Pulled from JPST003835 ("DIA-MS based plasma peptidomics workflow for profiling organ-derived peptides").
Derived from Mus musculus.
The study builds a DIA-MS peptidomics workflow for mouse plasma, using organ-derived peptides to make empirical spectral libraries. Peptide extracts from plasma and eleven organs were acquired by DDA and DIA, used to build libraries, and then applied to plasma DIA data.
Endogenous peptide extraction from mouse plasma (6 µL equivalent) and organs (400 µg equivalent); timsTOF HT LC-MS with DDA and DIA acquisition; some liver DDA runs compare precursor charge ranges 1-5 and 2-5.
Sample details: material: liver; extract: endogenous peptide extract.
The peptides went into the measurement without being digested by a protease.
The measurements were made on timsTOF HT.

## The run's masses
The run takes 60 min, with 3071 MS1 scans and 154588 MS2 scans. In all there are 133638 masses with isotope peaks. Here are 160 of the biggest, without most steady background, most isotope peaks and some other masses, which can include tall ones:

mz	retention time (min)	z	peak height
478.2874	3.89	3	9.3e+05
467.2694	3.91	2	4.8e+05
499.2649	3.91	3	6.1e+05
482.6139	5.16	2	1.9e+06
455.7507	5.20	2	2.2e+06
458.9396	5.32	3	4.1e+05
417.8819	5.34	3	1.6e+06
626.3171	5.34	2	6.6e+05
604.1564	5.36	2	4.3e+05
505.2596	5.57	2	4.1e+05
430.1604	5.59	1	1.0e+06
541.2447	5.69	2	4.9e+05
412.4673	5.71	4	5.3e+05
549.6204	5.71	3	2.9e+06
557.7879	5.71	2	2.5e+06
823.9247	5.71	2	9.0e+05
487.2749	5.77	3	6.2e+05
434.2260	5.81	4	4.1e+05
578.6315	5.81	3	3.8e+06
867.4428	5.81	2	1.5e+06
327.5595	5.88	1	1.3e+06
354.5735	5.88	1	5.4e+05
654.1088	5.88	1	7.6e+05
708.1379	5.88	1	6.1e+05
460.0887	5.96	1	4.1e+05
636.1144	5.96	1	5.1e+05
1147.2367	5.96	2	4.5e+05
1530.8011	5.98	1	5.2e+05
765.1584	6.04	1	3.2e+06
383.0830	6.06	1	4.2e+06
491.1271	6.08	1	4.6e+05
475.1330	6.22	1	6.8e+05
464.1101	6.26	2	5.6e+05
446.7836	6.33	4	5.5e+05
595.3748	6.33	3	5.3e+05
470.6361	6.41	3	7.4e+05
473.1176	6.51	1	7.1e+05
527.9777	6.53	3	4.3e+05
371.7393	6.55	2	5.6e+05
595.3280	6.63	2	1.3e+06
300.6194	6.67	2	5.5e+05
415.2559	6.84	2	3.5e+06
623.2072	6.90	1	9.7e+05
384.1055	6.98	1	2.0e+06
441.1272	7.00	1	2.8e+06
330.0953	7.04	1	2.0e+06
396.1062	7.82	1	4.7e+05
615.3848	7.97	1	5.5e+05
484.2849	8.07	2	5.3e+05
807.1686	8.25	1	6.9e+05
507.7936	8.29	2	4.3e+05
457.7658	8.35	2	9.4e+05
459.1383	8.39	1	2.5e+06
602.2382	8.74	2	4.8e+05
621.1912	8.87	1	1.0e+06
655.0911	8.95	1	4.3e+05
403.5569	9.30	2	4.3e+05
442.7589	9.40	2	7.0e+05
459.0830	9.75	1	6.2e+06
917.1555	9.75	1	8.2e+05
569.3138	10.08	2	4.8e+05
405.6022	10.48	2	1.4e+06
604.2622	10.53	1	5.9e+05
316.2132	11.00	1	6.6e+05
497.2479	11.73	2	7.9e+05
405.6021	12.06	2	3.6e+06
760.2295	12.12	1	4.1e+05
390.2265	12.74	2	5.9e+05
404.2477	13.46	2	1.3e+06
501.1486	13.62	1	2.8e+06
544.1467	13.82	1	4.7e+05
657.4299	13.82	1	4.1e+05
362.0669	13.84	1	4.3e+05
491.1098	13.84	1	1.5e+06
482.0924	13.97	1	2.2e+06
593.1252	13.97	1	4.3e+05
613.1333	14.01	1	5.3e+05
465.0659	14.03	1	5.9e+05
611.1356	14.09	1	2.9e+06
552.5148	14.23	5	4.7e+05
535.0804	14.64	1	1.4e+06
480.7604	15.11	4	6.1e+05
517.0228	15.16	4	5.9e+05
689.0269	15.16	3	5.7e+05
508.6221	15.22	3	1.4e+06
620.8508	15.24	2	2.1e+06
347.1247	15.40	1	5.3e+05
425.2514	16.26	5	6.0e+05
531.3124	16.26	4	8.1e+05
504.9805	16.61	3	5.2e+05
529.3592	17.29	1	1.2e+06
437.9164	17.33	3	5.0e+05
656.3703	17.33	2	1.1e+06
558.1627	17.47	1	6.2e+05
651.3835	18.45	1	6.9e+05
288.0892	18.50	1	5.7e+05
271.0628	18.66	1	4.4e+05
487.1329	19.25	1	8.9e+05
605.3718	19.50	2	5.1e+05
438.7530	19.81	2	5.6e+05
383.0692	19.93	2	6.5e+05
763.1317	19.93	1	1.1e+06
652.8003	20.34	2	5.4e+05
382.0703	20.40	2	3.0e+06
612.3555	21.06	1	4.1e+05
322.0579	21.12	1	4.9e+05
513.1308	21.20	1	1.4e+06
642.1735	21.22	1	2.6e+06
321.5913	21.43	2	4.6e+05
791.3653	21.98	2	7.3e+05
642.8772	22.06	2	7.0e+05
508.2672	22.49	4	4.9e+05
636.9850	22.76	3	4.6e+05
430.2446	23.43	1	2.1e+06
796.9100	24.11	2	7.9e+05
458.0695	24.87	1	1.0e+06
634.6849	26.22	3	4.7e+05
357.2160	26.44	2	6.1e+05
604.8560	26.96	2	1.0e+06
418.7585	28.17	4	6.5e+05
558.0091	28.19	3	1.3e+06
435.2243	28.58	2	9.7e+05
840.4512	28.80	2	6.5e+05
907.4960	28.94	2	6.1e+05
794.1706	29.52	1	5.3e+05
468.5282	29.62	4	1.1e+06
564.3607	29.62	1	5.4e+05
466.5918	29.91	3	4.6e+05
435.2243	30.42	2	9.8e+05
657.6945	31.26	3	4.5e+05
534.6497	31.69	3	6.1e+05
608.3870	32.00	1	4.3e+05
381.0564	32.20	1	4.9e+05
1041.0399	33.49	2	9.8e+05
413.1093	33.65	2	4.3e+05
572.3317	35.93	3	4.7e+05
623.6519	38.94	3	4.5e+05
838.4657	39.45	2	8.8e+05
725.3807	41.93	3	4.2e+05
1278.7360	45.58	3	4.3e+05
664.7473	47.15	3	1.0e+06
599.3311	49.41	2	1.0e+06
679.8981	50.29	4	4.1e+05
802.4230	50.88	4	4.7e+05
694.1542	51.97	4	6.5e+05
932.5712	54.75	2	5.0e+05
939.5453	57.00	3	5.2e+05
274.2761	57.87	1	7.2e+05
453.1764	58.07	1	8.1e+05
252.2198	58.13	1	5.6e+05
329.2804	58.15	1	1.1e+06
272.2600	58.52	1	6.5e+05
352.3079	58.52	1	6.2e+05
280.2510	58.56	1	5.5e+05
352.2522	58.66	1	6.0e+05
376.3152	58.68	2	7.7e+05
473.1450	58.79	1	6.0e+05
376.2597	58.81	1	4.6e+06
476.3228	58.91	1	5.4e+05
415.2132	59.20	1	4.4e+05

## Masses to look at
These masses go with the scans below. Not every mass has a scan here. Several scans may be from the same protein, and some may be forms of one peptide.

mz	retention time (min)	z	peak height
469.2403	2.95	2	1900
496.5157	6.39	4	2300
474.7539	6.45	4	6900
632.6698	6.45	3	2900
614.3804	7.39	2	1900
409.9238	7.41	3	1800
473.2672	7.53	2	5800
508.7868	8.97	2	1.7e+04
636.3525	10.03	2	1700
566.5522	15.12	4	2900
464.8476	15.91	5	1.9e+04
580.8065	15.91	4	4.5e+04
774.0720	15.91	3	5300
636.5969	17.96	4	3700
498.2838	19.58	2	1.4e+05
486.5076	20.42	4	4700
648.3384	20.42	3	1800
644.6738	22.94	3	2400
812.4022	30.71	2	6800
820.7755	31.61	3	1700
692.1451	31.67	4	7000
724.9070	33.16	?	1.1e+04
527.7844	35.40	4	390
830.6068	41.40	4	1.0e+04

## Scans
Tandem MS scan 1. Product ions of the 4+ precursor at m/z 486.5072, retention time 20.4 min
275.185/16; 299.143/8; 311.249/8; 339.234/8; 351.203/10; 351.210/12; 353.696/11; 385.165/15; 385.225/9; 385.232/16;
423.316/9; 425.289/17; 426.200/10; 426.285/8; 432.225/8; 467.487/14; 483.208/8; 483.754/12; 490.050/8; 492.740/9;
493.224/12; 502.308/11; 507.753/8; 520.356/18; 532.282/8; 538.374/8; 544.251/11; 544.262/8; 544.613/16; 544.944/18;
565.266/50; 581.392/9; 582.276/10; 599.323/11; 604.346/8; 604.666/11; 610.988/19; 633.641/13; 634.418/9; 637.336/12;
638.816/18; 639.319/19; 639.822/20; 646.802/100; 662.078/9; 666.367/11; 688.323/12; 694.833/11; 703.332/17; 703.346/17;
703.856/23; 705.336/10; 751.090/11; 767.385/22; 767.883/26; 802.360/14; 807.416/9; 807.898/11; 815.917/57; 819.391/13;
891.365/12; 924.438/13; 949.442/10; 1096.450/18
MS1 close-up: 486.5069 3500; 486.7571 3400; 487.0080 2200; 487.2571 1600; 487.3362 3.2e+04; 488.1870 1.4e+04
Assigned peaks:
m/z 646.802: y10^2
m/z 815.917: y13^2
m/z 565.266: y9^2
m/z 767.883: y12^2+i
m/z 767.385: y12^2
m/z 639.822: b11-17^2
m/z 425.289: AKPK internal
m/z 703.332: y11^2
m/z 802.360: y7-17
m/z 819.391: y7
m/z 688.323: y6-17
m/z 599.323: b15^3
m/z 502.308: PKLY internal
m/z 694.833: y11-17^2
m/z 949.442: y8-17
m/z 705.336: y6
Assignment: (ac)-AAKPKLYYFNGRGRME
Est. probability: 99%

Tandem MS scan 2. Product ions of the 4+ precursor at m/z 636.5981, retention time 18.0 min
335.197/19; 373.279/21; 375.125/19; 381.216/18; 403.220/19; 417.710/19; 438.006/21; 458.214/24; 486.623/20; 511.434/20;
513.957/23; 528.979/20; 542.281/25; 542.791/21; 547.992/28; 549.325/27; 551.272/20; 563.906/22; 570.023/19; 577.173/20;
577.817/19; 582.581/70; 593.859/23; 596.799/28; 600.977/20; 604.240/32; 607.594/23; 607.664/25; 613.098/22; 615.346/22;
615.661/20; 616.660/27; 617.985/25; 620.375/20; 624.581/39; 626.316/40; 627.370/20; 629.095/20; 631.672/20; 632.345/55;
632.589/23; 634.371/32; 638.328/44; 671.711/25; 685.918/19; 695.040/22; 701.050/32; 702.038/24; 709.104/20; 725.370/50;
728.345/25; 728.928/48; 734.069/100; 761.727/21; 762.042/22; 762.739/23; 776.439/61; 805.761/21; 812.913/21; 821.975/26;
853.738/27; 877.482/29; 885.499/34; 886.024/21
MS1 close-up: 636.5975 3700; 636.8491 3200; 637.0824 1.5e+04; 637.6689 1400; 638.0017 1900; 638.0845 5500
Assigned peaks:
m/z 582.581: y20^4
m/z 776.439: y20^3
m/z 632.345: parent-17^4
m/z 728.928: y12^2
m/z 626.316: b6-17
m/z 885.499: y15^2
m/z 373.279: y3
m/z 812.913: b15-18^2
m/z 528.979: y13^3
Assignment: SEKVAQMQGQSKIVQERQDLLK
Est. probability: 60%

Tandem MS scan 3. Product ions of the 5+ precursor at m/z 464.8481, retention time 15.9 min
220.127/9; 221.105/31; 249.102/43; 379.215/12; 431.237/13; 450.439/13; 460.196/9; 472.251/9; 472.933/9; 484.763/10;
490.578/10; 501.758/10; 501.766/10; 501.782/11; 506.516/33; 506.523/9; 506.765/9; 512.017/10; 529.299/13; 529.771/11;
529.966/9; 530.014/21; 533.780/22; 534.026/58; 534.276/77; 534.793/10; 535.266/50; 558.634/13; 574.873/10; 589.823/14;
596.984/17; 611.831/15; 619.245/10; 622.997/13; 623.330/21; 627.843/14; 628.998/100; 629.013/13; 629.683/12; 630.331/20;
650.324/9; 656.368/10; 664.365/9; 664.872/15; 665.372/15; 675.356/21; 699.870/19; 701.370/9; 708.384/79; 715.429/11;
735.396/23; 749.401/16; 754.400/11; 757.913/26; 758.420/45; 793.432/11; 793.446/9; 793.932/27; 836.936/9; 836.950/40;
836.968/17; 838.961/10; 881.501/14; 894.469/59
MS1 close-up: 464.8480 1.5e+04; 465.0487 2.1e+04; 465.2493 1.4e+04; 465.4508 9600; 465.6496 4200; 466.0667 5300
Assigned peaks:
m/z 628.998: y16^3
m/z 708.384: y11^2
m/z 894.469: y15^2
m/z 535.266: y4
m/z 758.420: y12^2+i
m/z 836.950: y14^2
m/z 757.913: y12^2
m/z 699.870: y11-17^2
m/z 749.401: y12-17^2
m/z 665.372: y10^2+i
m/z 664.872: y10^2
m/z 529.299: y13^3
m/z 793.432: y13^2
Assignment: GIQHPDSAVSFRYKAKSWRS
Est. probability: 90%

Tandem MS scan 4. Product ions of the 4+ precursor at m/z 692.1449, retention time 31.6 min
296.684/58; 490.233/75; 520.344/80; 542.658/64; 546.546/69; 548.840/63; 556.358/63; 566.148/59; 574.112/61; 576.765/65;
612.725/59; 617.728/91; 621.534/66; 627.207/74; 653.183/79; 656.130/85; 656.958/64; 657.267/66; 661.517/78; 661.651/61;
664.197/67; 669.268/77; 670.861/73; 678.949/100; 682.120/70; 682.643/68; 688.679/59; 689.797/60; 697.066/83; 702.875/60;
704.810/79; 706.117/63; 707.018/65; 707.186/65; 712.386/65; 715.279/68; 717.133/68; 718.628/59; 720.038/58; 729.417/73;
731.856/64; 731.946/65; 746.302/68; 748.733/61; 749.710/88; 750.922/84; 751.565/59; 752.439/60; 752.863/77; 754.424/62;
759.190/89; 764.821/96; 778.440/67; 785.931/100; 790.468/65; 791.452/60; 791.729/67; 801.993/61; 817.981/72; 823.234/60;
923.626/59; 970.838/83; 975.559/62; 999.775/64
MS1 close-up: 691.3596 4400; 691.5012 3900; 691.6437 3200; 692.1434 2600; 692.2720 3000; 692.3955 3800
Assigned peaks: no assignments
Assignment: unknown

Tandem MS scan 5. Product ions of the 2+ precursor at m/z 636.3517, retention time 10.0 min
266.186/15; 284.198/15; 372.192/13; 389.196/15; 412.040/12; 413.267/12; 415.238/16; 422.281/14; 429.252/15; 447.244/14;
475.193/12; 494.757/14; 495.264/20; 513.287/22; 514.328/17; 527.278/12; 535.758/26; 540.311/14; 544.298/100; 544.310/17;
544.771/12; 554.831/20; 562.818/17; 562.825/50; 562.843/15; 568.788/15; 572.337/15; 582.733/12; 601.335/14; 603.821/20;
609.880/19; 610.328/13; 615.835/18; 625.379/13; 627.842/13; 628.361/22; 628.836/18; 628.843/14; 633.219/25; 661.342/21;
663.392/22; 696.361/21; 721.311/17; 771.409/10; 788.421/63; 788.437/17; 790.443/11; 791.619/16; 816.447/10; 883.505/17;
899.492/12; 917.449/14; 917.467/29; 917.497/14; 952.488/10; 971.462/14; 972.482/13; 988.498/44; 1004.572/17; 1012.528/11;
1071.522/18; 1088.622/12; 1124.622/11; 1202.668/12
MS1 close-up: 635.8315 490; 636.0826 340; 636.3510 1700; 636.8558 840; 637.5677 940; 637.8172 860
Assigned peaks:
m/z 544.298: y9^2
m/z 788.421: y6
m/z 562.825: b10^2
m/z 988.498: y8
m/z 917.467: y7
m/z 883.505: b8
m/z 266.186: b3-18
m/z 284.198: b3
m/z 389.196: y3
m/z 971.462: y8-17
m/z 494.757: y8^2
m/z 627.842: parent-17^2
m/z 1124.622: b10
m/z 771.409: y6-17
Assignment: AIVAEKRDLQE
Est. probability: 99%

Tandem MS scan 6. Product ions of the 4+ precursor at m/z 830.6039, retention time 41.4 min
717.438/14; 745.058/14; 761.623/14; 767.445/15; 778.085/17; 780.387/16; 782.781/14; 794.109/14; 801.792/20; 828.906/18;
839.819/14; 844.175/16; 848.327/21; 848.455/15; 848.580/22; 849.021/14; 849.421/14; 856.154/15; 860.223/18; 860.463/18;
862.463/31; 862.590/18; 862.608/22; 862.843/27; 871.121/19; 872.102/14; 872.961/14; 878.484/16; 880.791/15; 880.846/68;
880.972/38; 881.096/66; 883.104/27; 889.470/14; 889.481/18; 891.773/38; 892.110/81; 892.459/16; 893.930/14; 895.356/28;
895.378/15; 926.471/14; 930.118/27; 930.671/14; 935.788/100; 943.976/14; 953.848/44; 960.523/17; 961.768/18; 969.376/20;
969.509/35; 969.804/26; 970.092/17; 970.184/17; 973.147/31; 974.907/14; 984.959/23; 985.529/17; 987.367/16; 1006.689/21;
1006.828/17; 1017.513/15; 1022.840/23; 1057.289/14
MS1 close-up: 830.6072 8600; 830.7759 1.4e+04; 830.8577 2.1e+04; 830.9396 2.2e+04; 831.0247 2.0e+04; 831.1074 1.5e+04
Assigned peaks: no assignments
Assignment: not identified

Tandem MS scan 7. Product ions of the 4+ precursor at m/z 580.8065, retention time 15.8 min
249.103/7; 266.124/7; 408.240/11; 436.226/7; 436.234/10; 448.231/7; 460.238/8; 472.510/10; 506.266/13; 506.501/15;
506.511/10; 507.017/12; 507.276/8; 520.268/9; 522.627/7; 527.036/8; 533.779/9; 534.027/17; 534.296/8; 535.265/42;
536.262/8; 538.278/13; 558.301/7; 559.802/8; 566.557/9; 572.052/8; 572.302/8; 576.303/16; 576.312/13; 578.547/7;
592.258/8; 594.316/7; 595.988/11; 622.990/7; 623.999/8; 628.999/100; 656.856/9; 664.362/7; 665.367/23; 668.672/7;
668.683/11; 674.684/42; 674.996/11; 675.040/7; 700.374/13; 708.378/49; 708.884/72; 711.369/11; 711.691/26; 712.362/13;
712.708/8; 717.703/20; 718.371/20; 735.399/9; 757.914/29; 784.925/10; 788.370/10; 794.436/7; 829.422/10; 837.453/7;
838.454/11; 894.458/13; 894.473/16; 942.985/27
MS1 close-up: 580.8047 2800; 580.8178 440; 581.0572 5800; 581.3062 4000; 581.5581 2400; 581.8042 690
The same neutral mass as scan 3, at another charge and at about the same time. Shared peaks include scan 3's y4, y11^2, y12^2, y15^2 and y16^3.
Assigned peaks:
m/z 628.999: y16^3
m/z 708.884: y11^2+i
m/z 708.378: y11^2
m/z 674.684: y17^3
m/z 535.265: y4
m/z 757.914: y12^2
m/z 942.985: y16^2
m/z 576.303: parent-18^4
m/z 894.458: y15^2
m/z 538.278: y18^4
m/z 506.266: y17^4
m/z 595.988: b16^3
m/z 436.234: b4
m/z 784.925: y13-17^2
m/z 829.422: b15^2
m/z 788.370: b8-18
m/z 448.231: y3
m/z 558.301: y14^3
Assignment: GIQHPDSAVSFRYKAKSWRS
Est. probability: 90%

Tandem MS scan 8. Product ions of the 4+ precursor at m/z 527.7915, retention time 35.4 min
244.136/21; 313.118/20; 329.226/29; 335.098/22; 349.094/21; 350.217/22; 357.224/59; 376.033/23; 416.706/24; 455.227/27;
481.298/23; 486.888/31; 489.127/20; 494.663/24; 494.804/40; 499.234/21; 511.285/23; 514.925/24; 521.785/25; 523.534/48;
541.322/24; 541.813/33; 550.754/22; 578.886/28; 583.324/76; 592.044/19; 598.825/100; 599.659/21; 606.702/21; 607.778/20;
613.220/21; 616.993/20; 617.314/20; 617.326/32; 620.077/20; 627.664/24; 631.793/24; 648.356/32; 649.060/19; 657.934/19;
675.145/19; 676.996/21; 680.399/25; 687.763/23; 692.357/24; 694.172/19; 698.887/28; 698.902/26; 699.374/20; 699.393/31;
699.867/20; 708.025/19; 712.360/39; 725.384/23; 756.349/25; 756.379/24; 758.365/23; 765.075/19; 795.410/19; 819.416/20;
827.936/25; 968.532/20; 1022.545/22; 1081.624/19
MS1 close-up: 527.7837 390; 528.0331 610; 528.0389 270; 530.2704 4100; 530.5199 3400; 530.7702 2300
Assigned peaks:
m/z 598.825: y10^2
m/z 583.324: b5
m/z 357.224: b3
m/z 523.534: parent-17^4
m/z 712.360: b6
m/z 648.356: y11^2
m/z 699.393: y12^2+i
m/z 329.226: a3
m/z 698.887: y12^2
m/z 827.936: y14^2
m/z 756.379: y6
m/z 350.217: IVH internal
m/z 244.136: b2
m/z 968.532: y8
m/z 819.416: y14-17^2
m/z 795.410: b7-18
m/z 1081.624: y9
Assignment: RSLPEETVDLIVHHTSFK
Est. probability: 90%

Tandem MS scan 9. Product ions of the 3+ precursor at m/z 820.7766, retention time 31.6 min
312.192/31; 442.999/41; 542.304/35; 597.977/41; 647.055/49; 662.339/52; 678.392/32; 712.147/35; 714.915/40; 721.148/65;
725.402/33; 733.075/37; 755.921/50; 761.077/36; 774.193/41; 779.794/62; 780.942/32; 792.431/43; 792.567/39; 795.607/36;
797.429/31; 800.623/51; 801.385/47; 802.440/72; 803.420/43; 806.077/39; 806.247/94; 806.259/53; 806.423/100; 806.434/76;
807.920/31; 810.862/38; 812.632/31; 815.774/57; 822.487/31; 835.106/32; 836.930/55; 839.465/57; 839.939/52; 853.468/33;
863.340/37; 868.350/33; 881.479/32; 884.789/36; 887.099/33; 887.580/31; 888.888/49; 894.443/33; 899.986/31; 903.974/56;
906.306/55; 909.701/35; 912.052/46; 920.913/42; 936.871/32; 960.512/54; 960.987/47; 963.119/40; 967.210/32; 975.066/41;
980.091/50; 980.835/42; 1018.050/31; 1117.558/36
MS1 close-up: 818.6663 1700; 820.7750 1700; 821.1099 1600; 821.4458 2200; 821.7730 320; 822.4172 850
Assigned peaks:
m/z 839.465: b8
m/z 903.974: y16^2
m/z 960.512: y17^2
m/z 839.939: y15^2
Assignment: EVAQLIQGGRLINYEMSKRPSA
Est. probability: 60%

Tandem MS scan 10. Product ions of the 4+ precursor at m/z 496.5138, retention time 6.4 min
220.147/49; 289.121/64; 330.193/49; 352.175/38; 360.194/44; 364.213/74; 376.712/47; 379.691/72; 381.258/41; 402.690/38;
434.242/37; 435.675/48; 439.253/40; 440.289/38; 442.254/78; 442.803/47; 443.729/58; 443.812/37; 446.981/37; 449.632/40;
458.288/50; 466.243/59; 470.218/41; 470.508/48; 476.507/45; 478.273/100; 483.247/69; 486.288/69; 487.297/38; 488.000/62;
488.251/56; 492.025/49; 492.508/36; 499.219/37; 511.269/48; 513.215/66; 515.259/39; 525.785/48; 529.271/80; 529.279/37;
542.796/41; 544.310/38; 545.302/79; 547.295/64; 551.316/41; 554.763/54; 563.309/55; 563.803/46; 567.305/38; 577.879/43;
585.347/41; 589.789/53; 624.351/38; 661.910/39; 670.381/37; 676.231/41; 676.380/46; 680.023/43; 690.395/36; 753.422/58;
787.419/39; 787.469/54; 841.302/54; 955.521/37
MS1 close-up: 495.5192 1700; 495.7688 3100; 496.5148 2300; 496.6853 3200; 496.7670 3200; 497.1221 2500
Assigned peaks:
m/z 478.273: y9^2
m/z 529.271: b4
m/z 289.121: y3-18
m/z 554.763: b9-17^2
m/z 589.789: b10-18^2
m/z 511.269: b4-18
m/z 376.712: b6-18^2
m/z 542.796: y10^2
m/z 624.351: b5-18
m/z 690.395: y6
Assignment: EKRDLQEEPAPVRKNSS
Est. probability: 90%

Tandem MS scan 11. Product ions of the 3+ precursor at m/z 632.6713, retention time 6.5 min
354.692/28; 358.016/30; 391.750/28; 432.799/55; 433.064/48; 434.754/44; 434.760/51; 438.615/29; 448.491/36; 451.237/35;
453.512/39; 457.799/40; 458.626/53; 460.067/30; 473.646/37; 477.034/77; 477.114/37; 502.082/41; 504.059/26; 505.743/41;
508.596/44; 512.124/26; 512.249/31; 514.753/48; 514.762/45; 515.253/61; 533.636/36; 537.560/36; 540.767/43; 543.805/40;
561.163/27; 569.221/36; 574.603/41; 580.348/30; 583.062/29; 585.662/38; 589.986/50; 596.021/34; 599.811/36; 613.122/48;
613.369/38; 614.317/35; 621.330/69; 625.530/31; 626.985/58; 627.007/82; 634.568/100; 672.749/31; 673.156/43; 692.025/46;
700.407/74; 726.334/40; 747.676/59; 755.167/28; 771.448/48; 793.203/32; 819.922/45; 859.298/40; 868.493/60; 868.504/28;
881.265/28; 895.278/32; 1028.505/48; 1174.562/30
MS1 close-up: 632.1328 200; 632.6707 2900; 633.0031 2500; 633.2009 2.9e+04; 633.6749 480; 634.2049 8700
Assigned peaks:
m/z 700.407: y6
m/z 515.253: b8^2+i
m/z 626.985: parent-17^3
m/z 771.448: y7
m/z 514.753: b8^2
m/z 1028.505: b8
m/z 819.922: y14^2
m/z 434.754: y8^2
m/z 505.743: b8-18^2
m/z 512.249: b4-17
m/z 868.504: y8
Assignment: EKRDLQEEPAPVRKNS
Est. probability: 90%

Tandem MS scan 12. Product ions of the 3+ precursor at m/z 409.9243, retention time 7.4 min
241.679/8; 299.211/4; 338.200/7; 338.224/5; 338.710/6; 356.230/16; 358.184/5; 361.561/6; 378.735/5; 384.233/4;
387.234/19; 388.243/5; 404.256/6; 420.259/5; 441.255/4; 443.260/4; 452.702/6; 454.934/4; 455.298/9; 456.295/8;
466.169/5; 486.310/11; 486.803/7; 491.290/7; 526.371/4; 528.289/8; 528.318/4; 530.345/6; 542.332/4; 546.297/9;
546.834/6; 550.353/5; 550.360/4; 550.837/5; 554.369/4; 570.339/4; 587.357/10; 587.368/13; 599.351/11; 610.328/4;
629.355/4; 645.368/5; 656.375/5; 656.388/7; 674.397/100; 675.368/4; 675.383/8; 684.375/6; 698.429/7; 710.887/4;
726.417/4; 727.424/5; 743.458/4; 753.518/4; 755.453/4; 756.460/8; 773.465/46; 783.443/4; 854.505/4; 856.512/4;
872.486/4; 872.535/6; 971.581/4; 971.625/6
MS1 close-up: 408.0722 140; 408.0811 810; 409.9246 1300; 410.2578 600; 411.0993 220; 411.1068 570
Assigned peaks:
m/z 674.397: y7
m/z 773.465: y8
m/z 387.234: y8^2
m/z 356.230: b4
m/z 486.310: y10^2
m/z 587.357: y6
m/z 455.298: b5
m/z 456.295: y4-17
m/z 698.429: b8
m/z 656.388: y7-18
m/z 872.535: y9
m/z 530.345: y5
m/z 338.224: b4-18
m/z 550.353: y11^2
m/z 358.184: SGGR internal
m/z 526.371: a6
m/z 299.211: y3-18
m/z 755.453: b9
m/z 854.505: y9-18
m/z 570.339: y6-17
m/z 554.369: b6
m/z 971.581: y10
Assignment: GAKVVVSGGRGLK
Est. probability: 99%

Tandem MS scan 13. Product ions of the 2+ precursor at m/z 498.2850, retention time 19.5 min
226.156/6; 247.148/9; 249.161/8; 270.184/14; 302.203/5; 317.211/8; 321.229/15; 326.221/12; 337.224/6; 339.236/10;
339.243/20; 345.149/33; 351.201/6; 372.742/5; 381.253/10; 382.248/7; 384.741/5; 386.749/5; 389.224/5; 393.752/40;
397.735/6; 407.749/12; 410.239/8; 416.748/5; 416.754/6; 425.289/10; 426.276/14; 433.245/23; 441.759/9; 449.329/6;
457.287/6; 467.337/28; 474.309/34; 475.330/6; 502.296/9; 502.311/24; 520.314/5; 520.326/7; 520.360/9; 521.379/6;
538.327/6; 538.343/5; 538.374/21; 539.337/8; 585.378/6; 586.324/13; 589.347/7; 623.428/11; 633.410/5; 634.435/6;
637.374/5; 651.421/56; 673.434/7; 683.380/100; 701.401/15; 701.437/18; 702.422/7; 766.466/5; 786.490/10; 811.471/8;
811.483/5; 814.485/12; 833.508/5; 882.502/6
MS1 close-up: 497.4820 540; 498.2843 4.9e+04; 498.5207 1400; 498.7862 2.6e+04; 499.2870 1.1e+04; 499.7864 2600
Assigned peaks:
m/z 683.380: y5
m/z 651.421: b6
m/z 345.149: y2
m/z 467.337: KPKL internal
m/z 433.245: y7-17^2
m/z 586.324: y4
m/z 407.749: b7^2
m/z 814.485: b7
m/z 623.428: a6
m/z 425.289: AKPK internal
m/z 786.490: a7
m/z 441.759: y7^2
m/z 317.211: b6-18^2
m/z 811.471: y6
m/z 410.239: b4
m/z 382.248: a4
m/z 520.326: b5-18
m/z 882.502: y7
m/z 538.327: b5
m/z 633.410: b6-18
Assignment: (ac)-AAKPKLYY
Est. probability: 99%

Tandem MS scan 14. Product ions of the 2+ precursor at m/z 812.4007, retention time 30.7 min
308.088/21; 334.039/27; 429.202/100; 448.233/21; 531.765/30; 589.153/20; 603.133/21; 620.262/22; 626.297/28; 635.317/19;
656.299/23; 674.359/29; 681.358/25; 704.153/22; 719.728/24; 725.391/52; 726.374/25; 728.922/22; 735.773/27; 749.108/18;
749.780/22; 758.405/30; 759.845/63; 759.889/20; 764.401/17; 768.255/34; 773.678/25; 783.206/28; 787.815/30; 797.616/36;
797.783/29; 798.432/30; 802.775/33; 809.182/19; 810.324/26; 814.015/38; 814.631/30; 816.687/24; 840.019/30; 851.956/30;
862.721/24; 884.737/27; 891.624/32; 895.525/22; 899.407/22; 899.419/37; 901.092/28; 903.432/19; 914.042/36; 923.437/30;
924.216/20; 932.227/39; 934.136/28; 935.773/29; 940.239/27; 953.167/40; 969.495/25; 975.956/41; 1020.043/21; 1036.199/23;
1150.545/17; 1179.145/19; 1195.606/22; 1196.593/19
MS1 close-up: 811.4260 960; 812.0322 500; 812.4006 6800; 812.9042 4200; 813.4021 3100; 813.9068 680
Assigned peaks:
m/z 429.202: y4
m/z 725.391: b7
m/z 899.419: y8
m/z 969.495: b9
m/z 1195.606: b11
m/z 759.889: b14^2
Assignment: KDVGEPVPFPEPPES
Est. probability: 90%

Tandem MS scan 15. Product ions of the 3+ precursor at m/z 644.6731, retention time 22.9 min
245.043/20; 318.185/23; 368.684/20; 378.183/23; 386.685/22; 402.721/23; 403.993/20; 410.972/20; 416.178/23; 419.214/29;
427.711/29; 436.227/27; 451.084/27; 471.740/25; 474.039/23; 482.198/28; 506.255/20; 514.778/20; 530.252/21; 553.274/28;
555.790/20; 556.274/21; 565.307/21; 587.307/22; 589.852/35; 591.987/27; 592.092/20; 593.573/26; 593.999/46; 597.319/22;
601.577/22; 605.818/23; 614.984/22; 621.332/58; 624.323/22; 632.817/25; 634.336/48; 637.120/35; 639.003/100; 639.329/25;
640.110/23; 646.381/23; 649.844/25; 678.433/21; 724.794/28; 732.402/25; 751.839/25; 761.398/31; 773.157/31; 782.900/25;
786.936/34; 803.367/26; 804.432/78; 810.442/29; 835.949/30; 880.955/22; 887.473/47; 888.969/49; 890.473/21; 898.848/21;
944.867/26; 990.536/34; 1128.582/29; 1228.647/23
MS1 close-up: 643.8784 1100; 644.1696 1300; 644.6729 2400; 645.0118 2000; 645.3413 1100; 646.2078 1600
Assigned peaks:
m/z 639.003: parent-17^3
m/z 804.432: y7
m/z 888.969: b17^2
m/z 634.336: y5
m/z 887.473: y16^2
m/z 990.536: y9
m/z 786.936: y14^2
m/z 427.711: b8-17^2
m/z 1128.582: b11
m/z 436.227: b8^2
m/z 591.987: y16^3
m/z 471.740: b9^2
m/z 649.844: b13^2
m/z 782.900: b15^2
m/z 605.818: b12-17^2
m/z 402.721: y7^2
m/z 378.183: b7-17^2
m/z 386.685: b7^2
m/z 556.274: b11-17^2
m/z 506.255: b10-18^2
m/z 555.790: b11-18^2
Assignment: ASSNQQRVASVVAHELVH
Est. probability: 99%

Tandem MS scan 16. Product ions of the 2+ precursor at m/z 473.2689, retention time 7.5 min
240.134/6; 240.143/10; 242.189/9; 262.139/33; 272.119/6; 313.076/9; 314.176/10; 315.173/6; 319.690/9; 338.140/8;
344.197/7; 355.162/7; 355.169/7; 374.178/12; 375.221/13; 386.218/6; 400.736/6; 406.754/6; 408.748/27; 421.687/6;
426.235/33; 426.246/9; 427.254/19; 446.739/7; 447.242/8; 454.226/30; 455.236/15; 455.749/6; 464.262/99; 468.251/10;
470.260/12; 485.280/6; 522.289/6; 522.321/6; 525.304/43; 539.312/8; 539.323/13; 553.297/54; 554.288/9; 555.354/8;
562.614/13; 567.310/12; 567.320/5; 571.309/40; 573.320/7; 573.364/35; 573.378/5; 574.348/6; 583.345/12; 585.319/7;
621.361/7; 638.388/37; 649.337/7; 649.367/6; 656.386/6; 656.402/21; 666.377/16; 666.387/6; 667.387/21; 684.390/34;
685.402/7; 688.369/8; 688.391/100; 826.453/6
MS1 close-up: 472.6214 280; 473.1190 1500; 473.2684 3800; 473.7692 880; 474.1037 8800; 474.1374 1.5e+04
Assigned peaks:
m/z 688.391: y6
m/z 464.262: parent-18^2
m/z 553.297: b5-18
m/z 571.309: b5
m/z 573.364: y5
m/z 684.390: b6
m/z 262.139: y2
m/z 454.226: b4-18
m/z 408.748: y7^2
m/z 656.402: a6
m/z 427.254: DVVI internal
m/z 375.221: y3
m/z 242.189: IK internal
m/z 554.288: b5-17
m/z 555.354: y5-18
m/z 355.162: b3-18
m/z 240.134: b2-18
m/z 406.754: b7^2
m/z 666.387: b6-18
Assignment: EKDVVIKD
Est. probability: 99%

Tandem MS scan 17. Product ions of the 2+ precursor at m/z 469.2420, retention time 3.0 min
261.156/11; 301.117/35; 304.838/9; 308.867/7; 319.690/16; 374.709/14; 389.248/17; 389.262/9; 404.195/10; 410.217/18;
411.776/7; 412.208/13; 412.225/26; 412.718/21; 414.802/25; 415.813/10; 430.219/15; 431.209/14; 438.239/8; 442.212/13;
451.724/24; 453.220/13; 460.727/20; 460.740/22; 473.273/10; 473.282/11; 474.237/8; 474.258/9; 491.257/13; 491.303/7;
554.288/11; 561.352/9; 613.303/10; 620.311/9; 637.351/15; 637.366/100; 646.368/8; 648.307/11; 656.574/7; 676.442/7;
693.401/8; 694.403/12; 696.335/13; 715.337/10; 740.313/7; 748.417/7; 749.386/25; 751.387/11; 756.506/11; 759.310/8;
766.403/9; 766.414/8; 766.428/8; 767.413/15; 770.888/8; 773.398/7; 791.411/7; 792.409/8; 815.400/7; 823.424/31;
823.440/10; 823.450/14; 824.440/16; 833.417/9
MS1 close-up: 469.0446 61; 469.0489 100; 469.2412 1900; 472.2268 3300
Assigned peaks:
m/z 637.366: y5
m/z 301.117: b3
m/z 823.424: y7
m/z 412.225: y7^2
m/z 749.386: y6-17
m/z 460.727: parent-17^2
m/z 389.248: y3
m/z 374.709: y6-18^2
m/z 261.156: y2
m/z 473.273: y4-17
m/z 766.414: y6
Assignment: NGEFTKNK
Est. probability: 98%

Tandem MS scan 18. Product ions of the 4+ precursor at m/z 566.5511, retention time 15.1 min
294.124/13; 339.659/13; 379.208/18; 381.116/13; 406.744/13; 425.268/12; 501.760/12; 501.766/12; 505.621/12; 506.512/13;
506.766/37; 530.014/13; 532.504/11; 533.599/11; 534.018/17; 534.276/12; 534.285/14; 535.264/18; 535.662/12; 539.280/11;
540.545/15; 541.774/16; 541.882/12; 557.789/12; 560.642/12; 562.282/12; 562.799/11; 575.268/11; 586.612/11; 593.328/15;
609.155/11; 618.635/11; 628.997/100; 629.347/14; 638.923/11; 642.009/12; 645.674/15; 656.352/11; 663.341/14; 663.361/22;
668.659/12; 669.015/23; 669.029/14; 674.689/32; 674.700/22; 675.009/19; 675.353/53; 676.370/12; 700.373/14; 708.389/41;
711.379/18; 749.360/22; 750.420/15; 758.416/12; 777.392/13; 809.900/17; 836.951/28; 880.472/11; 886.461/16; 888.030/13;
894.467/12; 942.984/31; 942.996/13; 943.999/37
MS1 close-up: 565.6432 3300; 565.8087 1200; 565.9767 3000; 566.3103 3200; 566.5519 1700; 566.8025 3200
Compared with scan 7, the neutral mass is about 57.02 Da lighter. Shared peaks include scan 7's y4, y11^2, y15^2, y16^2, y16^3 and y17^3. Shifted by that mass: scan 7's b4 to 379.208 (b3 here).
Assigned peaks:
m/z 628.997: y16^3
m/z 708.389: y11^2
m/z 674.689: y17^3
m/z 942.984: y16^2
m/z 836.951: y14^2
m/z 749.360: b7
m/z 663.361: y5
m/z 379.208: b3
m/z 535.264: y4
m/z 541.774: b10^2
m/z 339.659: b6^2
m/z 894.467: y15^2
m/z 505.621: y12^3
m/z 562.282: parent-17^4
m/z 534.276: b14^3
m/z 656.352: y10-17^2
Assignment: IQHPDSAVSFRYKAKSWRS
Est. probability: 99%

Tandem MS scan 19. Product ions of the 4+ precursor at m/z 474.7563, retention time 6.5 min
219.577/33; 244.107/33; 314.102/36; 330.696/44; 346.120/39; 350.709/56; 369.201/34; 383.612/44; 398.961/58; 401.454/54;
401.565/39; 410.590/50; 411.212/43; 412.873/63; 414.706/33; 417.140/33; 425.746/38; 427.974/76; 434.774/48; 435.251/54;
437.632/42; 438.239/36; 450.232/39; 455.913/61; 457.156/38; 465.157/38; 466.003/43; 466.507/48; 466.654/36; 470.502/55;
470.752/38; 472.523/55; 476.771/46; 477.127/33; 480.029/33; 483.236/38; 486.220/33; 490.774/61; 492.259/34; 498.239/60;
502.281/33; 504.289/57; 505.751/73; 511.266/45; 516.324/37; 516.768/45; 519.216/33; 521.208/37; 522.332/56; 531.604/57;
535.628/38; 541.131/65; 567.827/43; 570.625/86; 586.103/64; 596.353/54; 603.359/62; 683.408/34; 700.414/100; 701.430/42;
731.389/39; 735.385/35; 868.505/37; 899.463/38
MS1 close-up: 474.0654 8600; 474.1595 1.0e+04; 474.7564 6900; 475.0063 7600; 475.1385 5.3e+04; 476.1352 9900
Assigned peaks:
m/z 700.414: y6
m/z 505.751: b8-18^2
m/z 603.359: y5
m/z 504.289: y4
m/z 350.709: y6^2
m/z 470.502: parent-17^4
m/z 511.266: b4-18
m/z 450.232: b7^2
m/z 425.746: y8-18^2
m/z 470.752: parent-17^4+i
m/z 899.463: b7
m/z 868.505: y8
m/z 486.220: DLQE internal
Assignment: EKRDLQEEPAPVRKNS
Est. probability: 90%

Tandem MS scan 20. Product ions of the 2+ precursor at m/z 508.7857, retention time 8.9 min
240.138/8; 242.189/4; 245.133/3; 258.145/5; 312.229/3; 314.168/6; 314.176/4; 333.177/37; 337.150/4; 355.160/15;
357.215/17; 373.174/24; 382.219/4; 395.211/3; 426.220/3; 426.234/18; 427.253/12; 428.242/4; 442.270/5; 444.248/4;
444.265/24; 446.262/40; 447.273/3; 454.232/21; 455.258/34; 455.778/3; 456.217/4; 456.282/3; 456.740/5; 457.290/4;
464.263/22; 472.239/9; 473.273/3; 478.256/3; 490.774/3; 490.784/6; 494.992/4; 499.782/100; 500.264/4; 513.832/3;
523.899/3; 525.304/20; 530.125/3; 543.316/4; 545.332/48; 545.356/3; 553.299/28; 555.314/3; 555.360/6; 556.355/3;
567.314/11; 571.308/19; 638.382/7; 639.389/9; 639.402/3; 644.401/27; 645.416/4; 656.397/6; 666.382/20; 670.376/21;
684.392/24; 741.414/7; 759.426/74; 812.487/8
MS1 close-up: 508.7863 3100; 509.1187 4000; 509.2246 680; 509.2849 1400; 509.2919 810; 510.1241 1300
Compared with scan 16, the neutral mass is about 71.03 Da heavier. Shared peaks include that scan's b5 and b6. Moved by the same mass, divided by the ion's charge: scan 16's y2 to 333.177 (y3 here), y3 to 446.262 (y4 here), y5 to 644.401 (y6 here), y6 to 759.426 (y7 here), y7^2 to 444.265 (y8^2 here).
Assigned peaks:
m/z 499.782: parent-18^2
m/z 759.426: y7
m/z 545.332: y5
m/z 446.262: y4
m/z 333.177: y3
m/z 455.258: b8-18^2
m/z 553.299: b5-18
m/z 644.401: y6
m/z 444.265: y8^2
m/z 684.392: b6
m/z 373.174: b3
m/z 464.263: b8^2
m/z 454.232: b4-18
m/z 666.382: b6-18
m/z 571.308: b5
m/z 357.215: IKD internal
m/z 355.160: b3-18
m/z 427.253: DVVI internal
m/z 472.239: b4
m/z 812.487: b7
m/z 240.138: b2-18
m/z 741.414: y7-18
m/z 656.397: a6
m/z 258.145: b2
m/z 442.270: KDVV internal
m/z 500.264: parent-17^2
m/z 242.189: IK internal
m/z 444.248: a4
m/z 543.316: a5
m/z 456.282: VIKD internal
m/z 312.229: VVI internal
Assignment: EKDVVIKDA
Est. probability: 99%

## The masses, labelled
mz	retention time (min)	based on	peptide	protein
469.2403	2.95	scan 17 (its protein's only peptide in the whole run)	NGEFTKNK	Sc5d (rests on one peptide)
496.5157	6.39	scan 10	EKRDLQEEPAPVRKNSS	Lrpprc
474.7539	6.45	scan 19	EKRDLQEEPAPVRKNS	Lrpprc
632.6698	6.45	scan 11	EKRDLQEEPAPVRKNS	Lrpprc
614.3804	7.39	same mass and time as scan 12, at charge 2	GAKVVVSGGRGLK	Etfa
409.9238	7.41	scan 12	GAKVVVSGGRGLK	Etfa
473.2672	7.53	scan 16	EKDVVIKD	Lrpprc
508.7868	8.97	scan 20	EKDVVIKDA	Lrpprc
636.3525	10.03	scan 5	AIVAEKRDLQE	Lrpprc
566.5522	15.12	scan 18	IQHPDSAVSFRYKAKSWRS	Cyp7b1
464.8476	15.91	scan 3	GIQHPDSAVSFRYKAKSWRS	Cyp7b1
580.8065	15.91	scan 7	GIQHPDSAVSFRYKAKSWRS	Cyp7b1
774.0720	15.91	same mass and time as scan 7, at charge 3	GIQHPDSAVSFRYKAKSWRS	Cyp7b1
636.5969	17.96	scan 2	SEKVAQMQGQSKIVQERQDLLK (uncertain)	Cyp7b1, if the peptide is right
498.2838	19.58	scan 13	(ac)-AAKPKLYY	Gsta4
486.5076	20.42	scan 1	(ac)-AAKPKLYYFNGRGRME	Gsta4
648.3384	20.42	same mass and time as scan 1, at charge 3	(ac)-AAKPKLYYFNGRGRME	Gsta4
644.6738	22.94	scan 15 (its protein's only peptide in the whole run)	ASSNQQRVASVVAHELVH	Enpep (rests on one peptide)
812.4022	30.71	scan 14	KDVGEPVPFPEPPES	Lrpprc
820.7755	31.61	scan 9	EVAQLIQGGRLINYEMSKRPSA (uncertain)	Mpc1, if the peptide is right
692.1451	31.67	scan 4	no label	-
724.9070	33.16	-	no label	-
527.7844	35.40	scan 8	RSLPEETVDLIVHHTSFK	Sulfotransferase (Q9R1S5)
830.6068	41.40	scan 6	no label	-

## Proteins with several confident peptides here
- Scans 1 and 13: 2 peptides of Glutathione S-transferase A4 (Gsta4, P24472). These scans cover residues 2-17 of its 222 residues.
- Scans 3, 7 and 18: 2 peptides of Cytochrome P450 7B1 (Cyp7b1, Q60991). These scans cover residues 488-507 of its 507 residues. Scan 2 may belong here too.
- Scans 5, 10, 11, 14, 16, 19 and 20: 6 peptides of Leucine-rich PPR motif-containing protein, mitochondrial (Lrpprc, Q6PB66). These scans cover residues 60-80, 775-783 and 1362-1376 of its 1392 residues.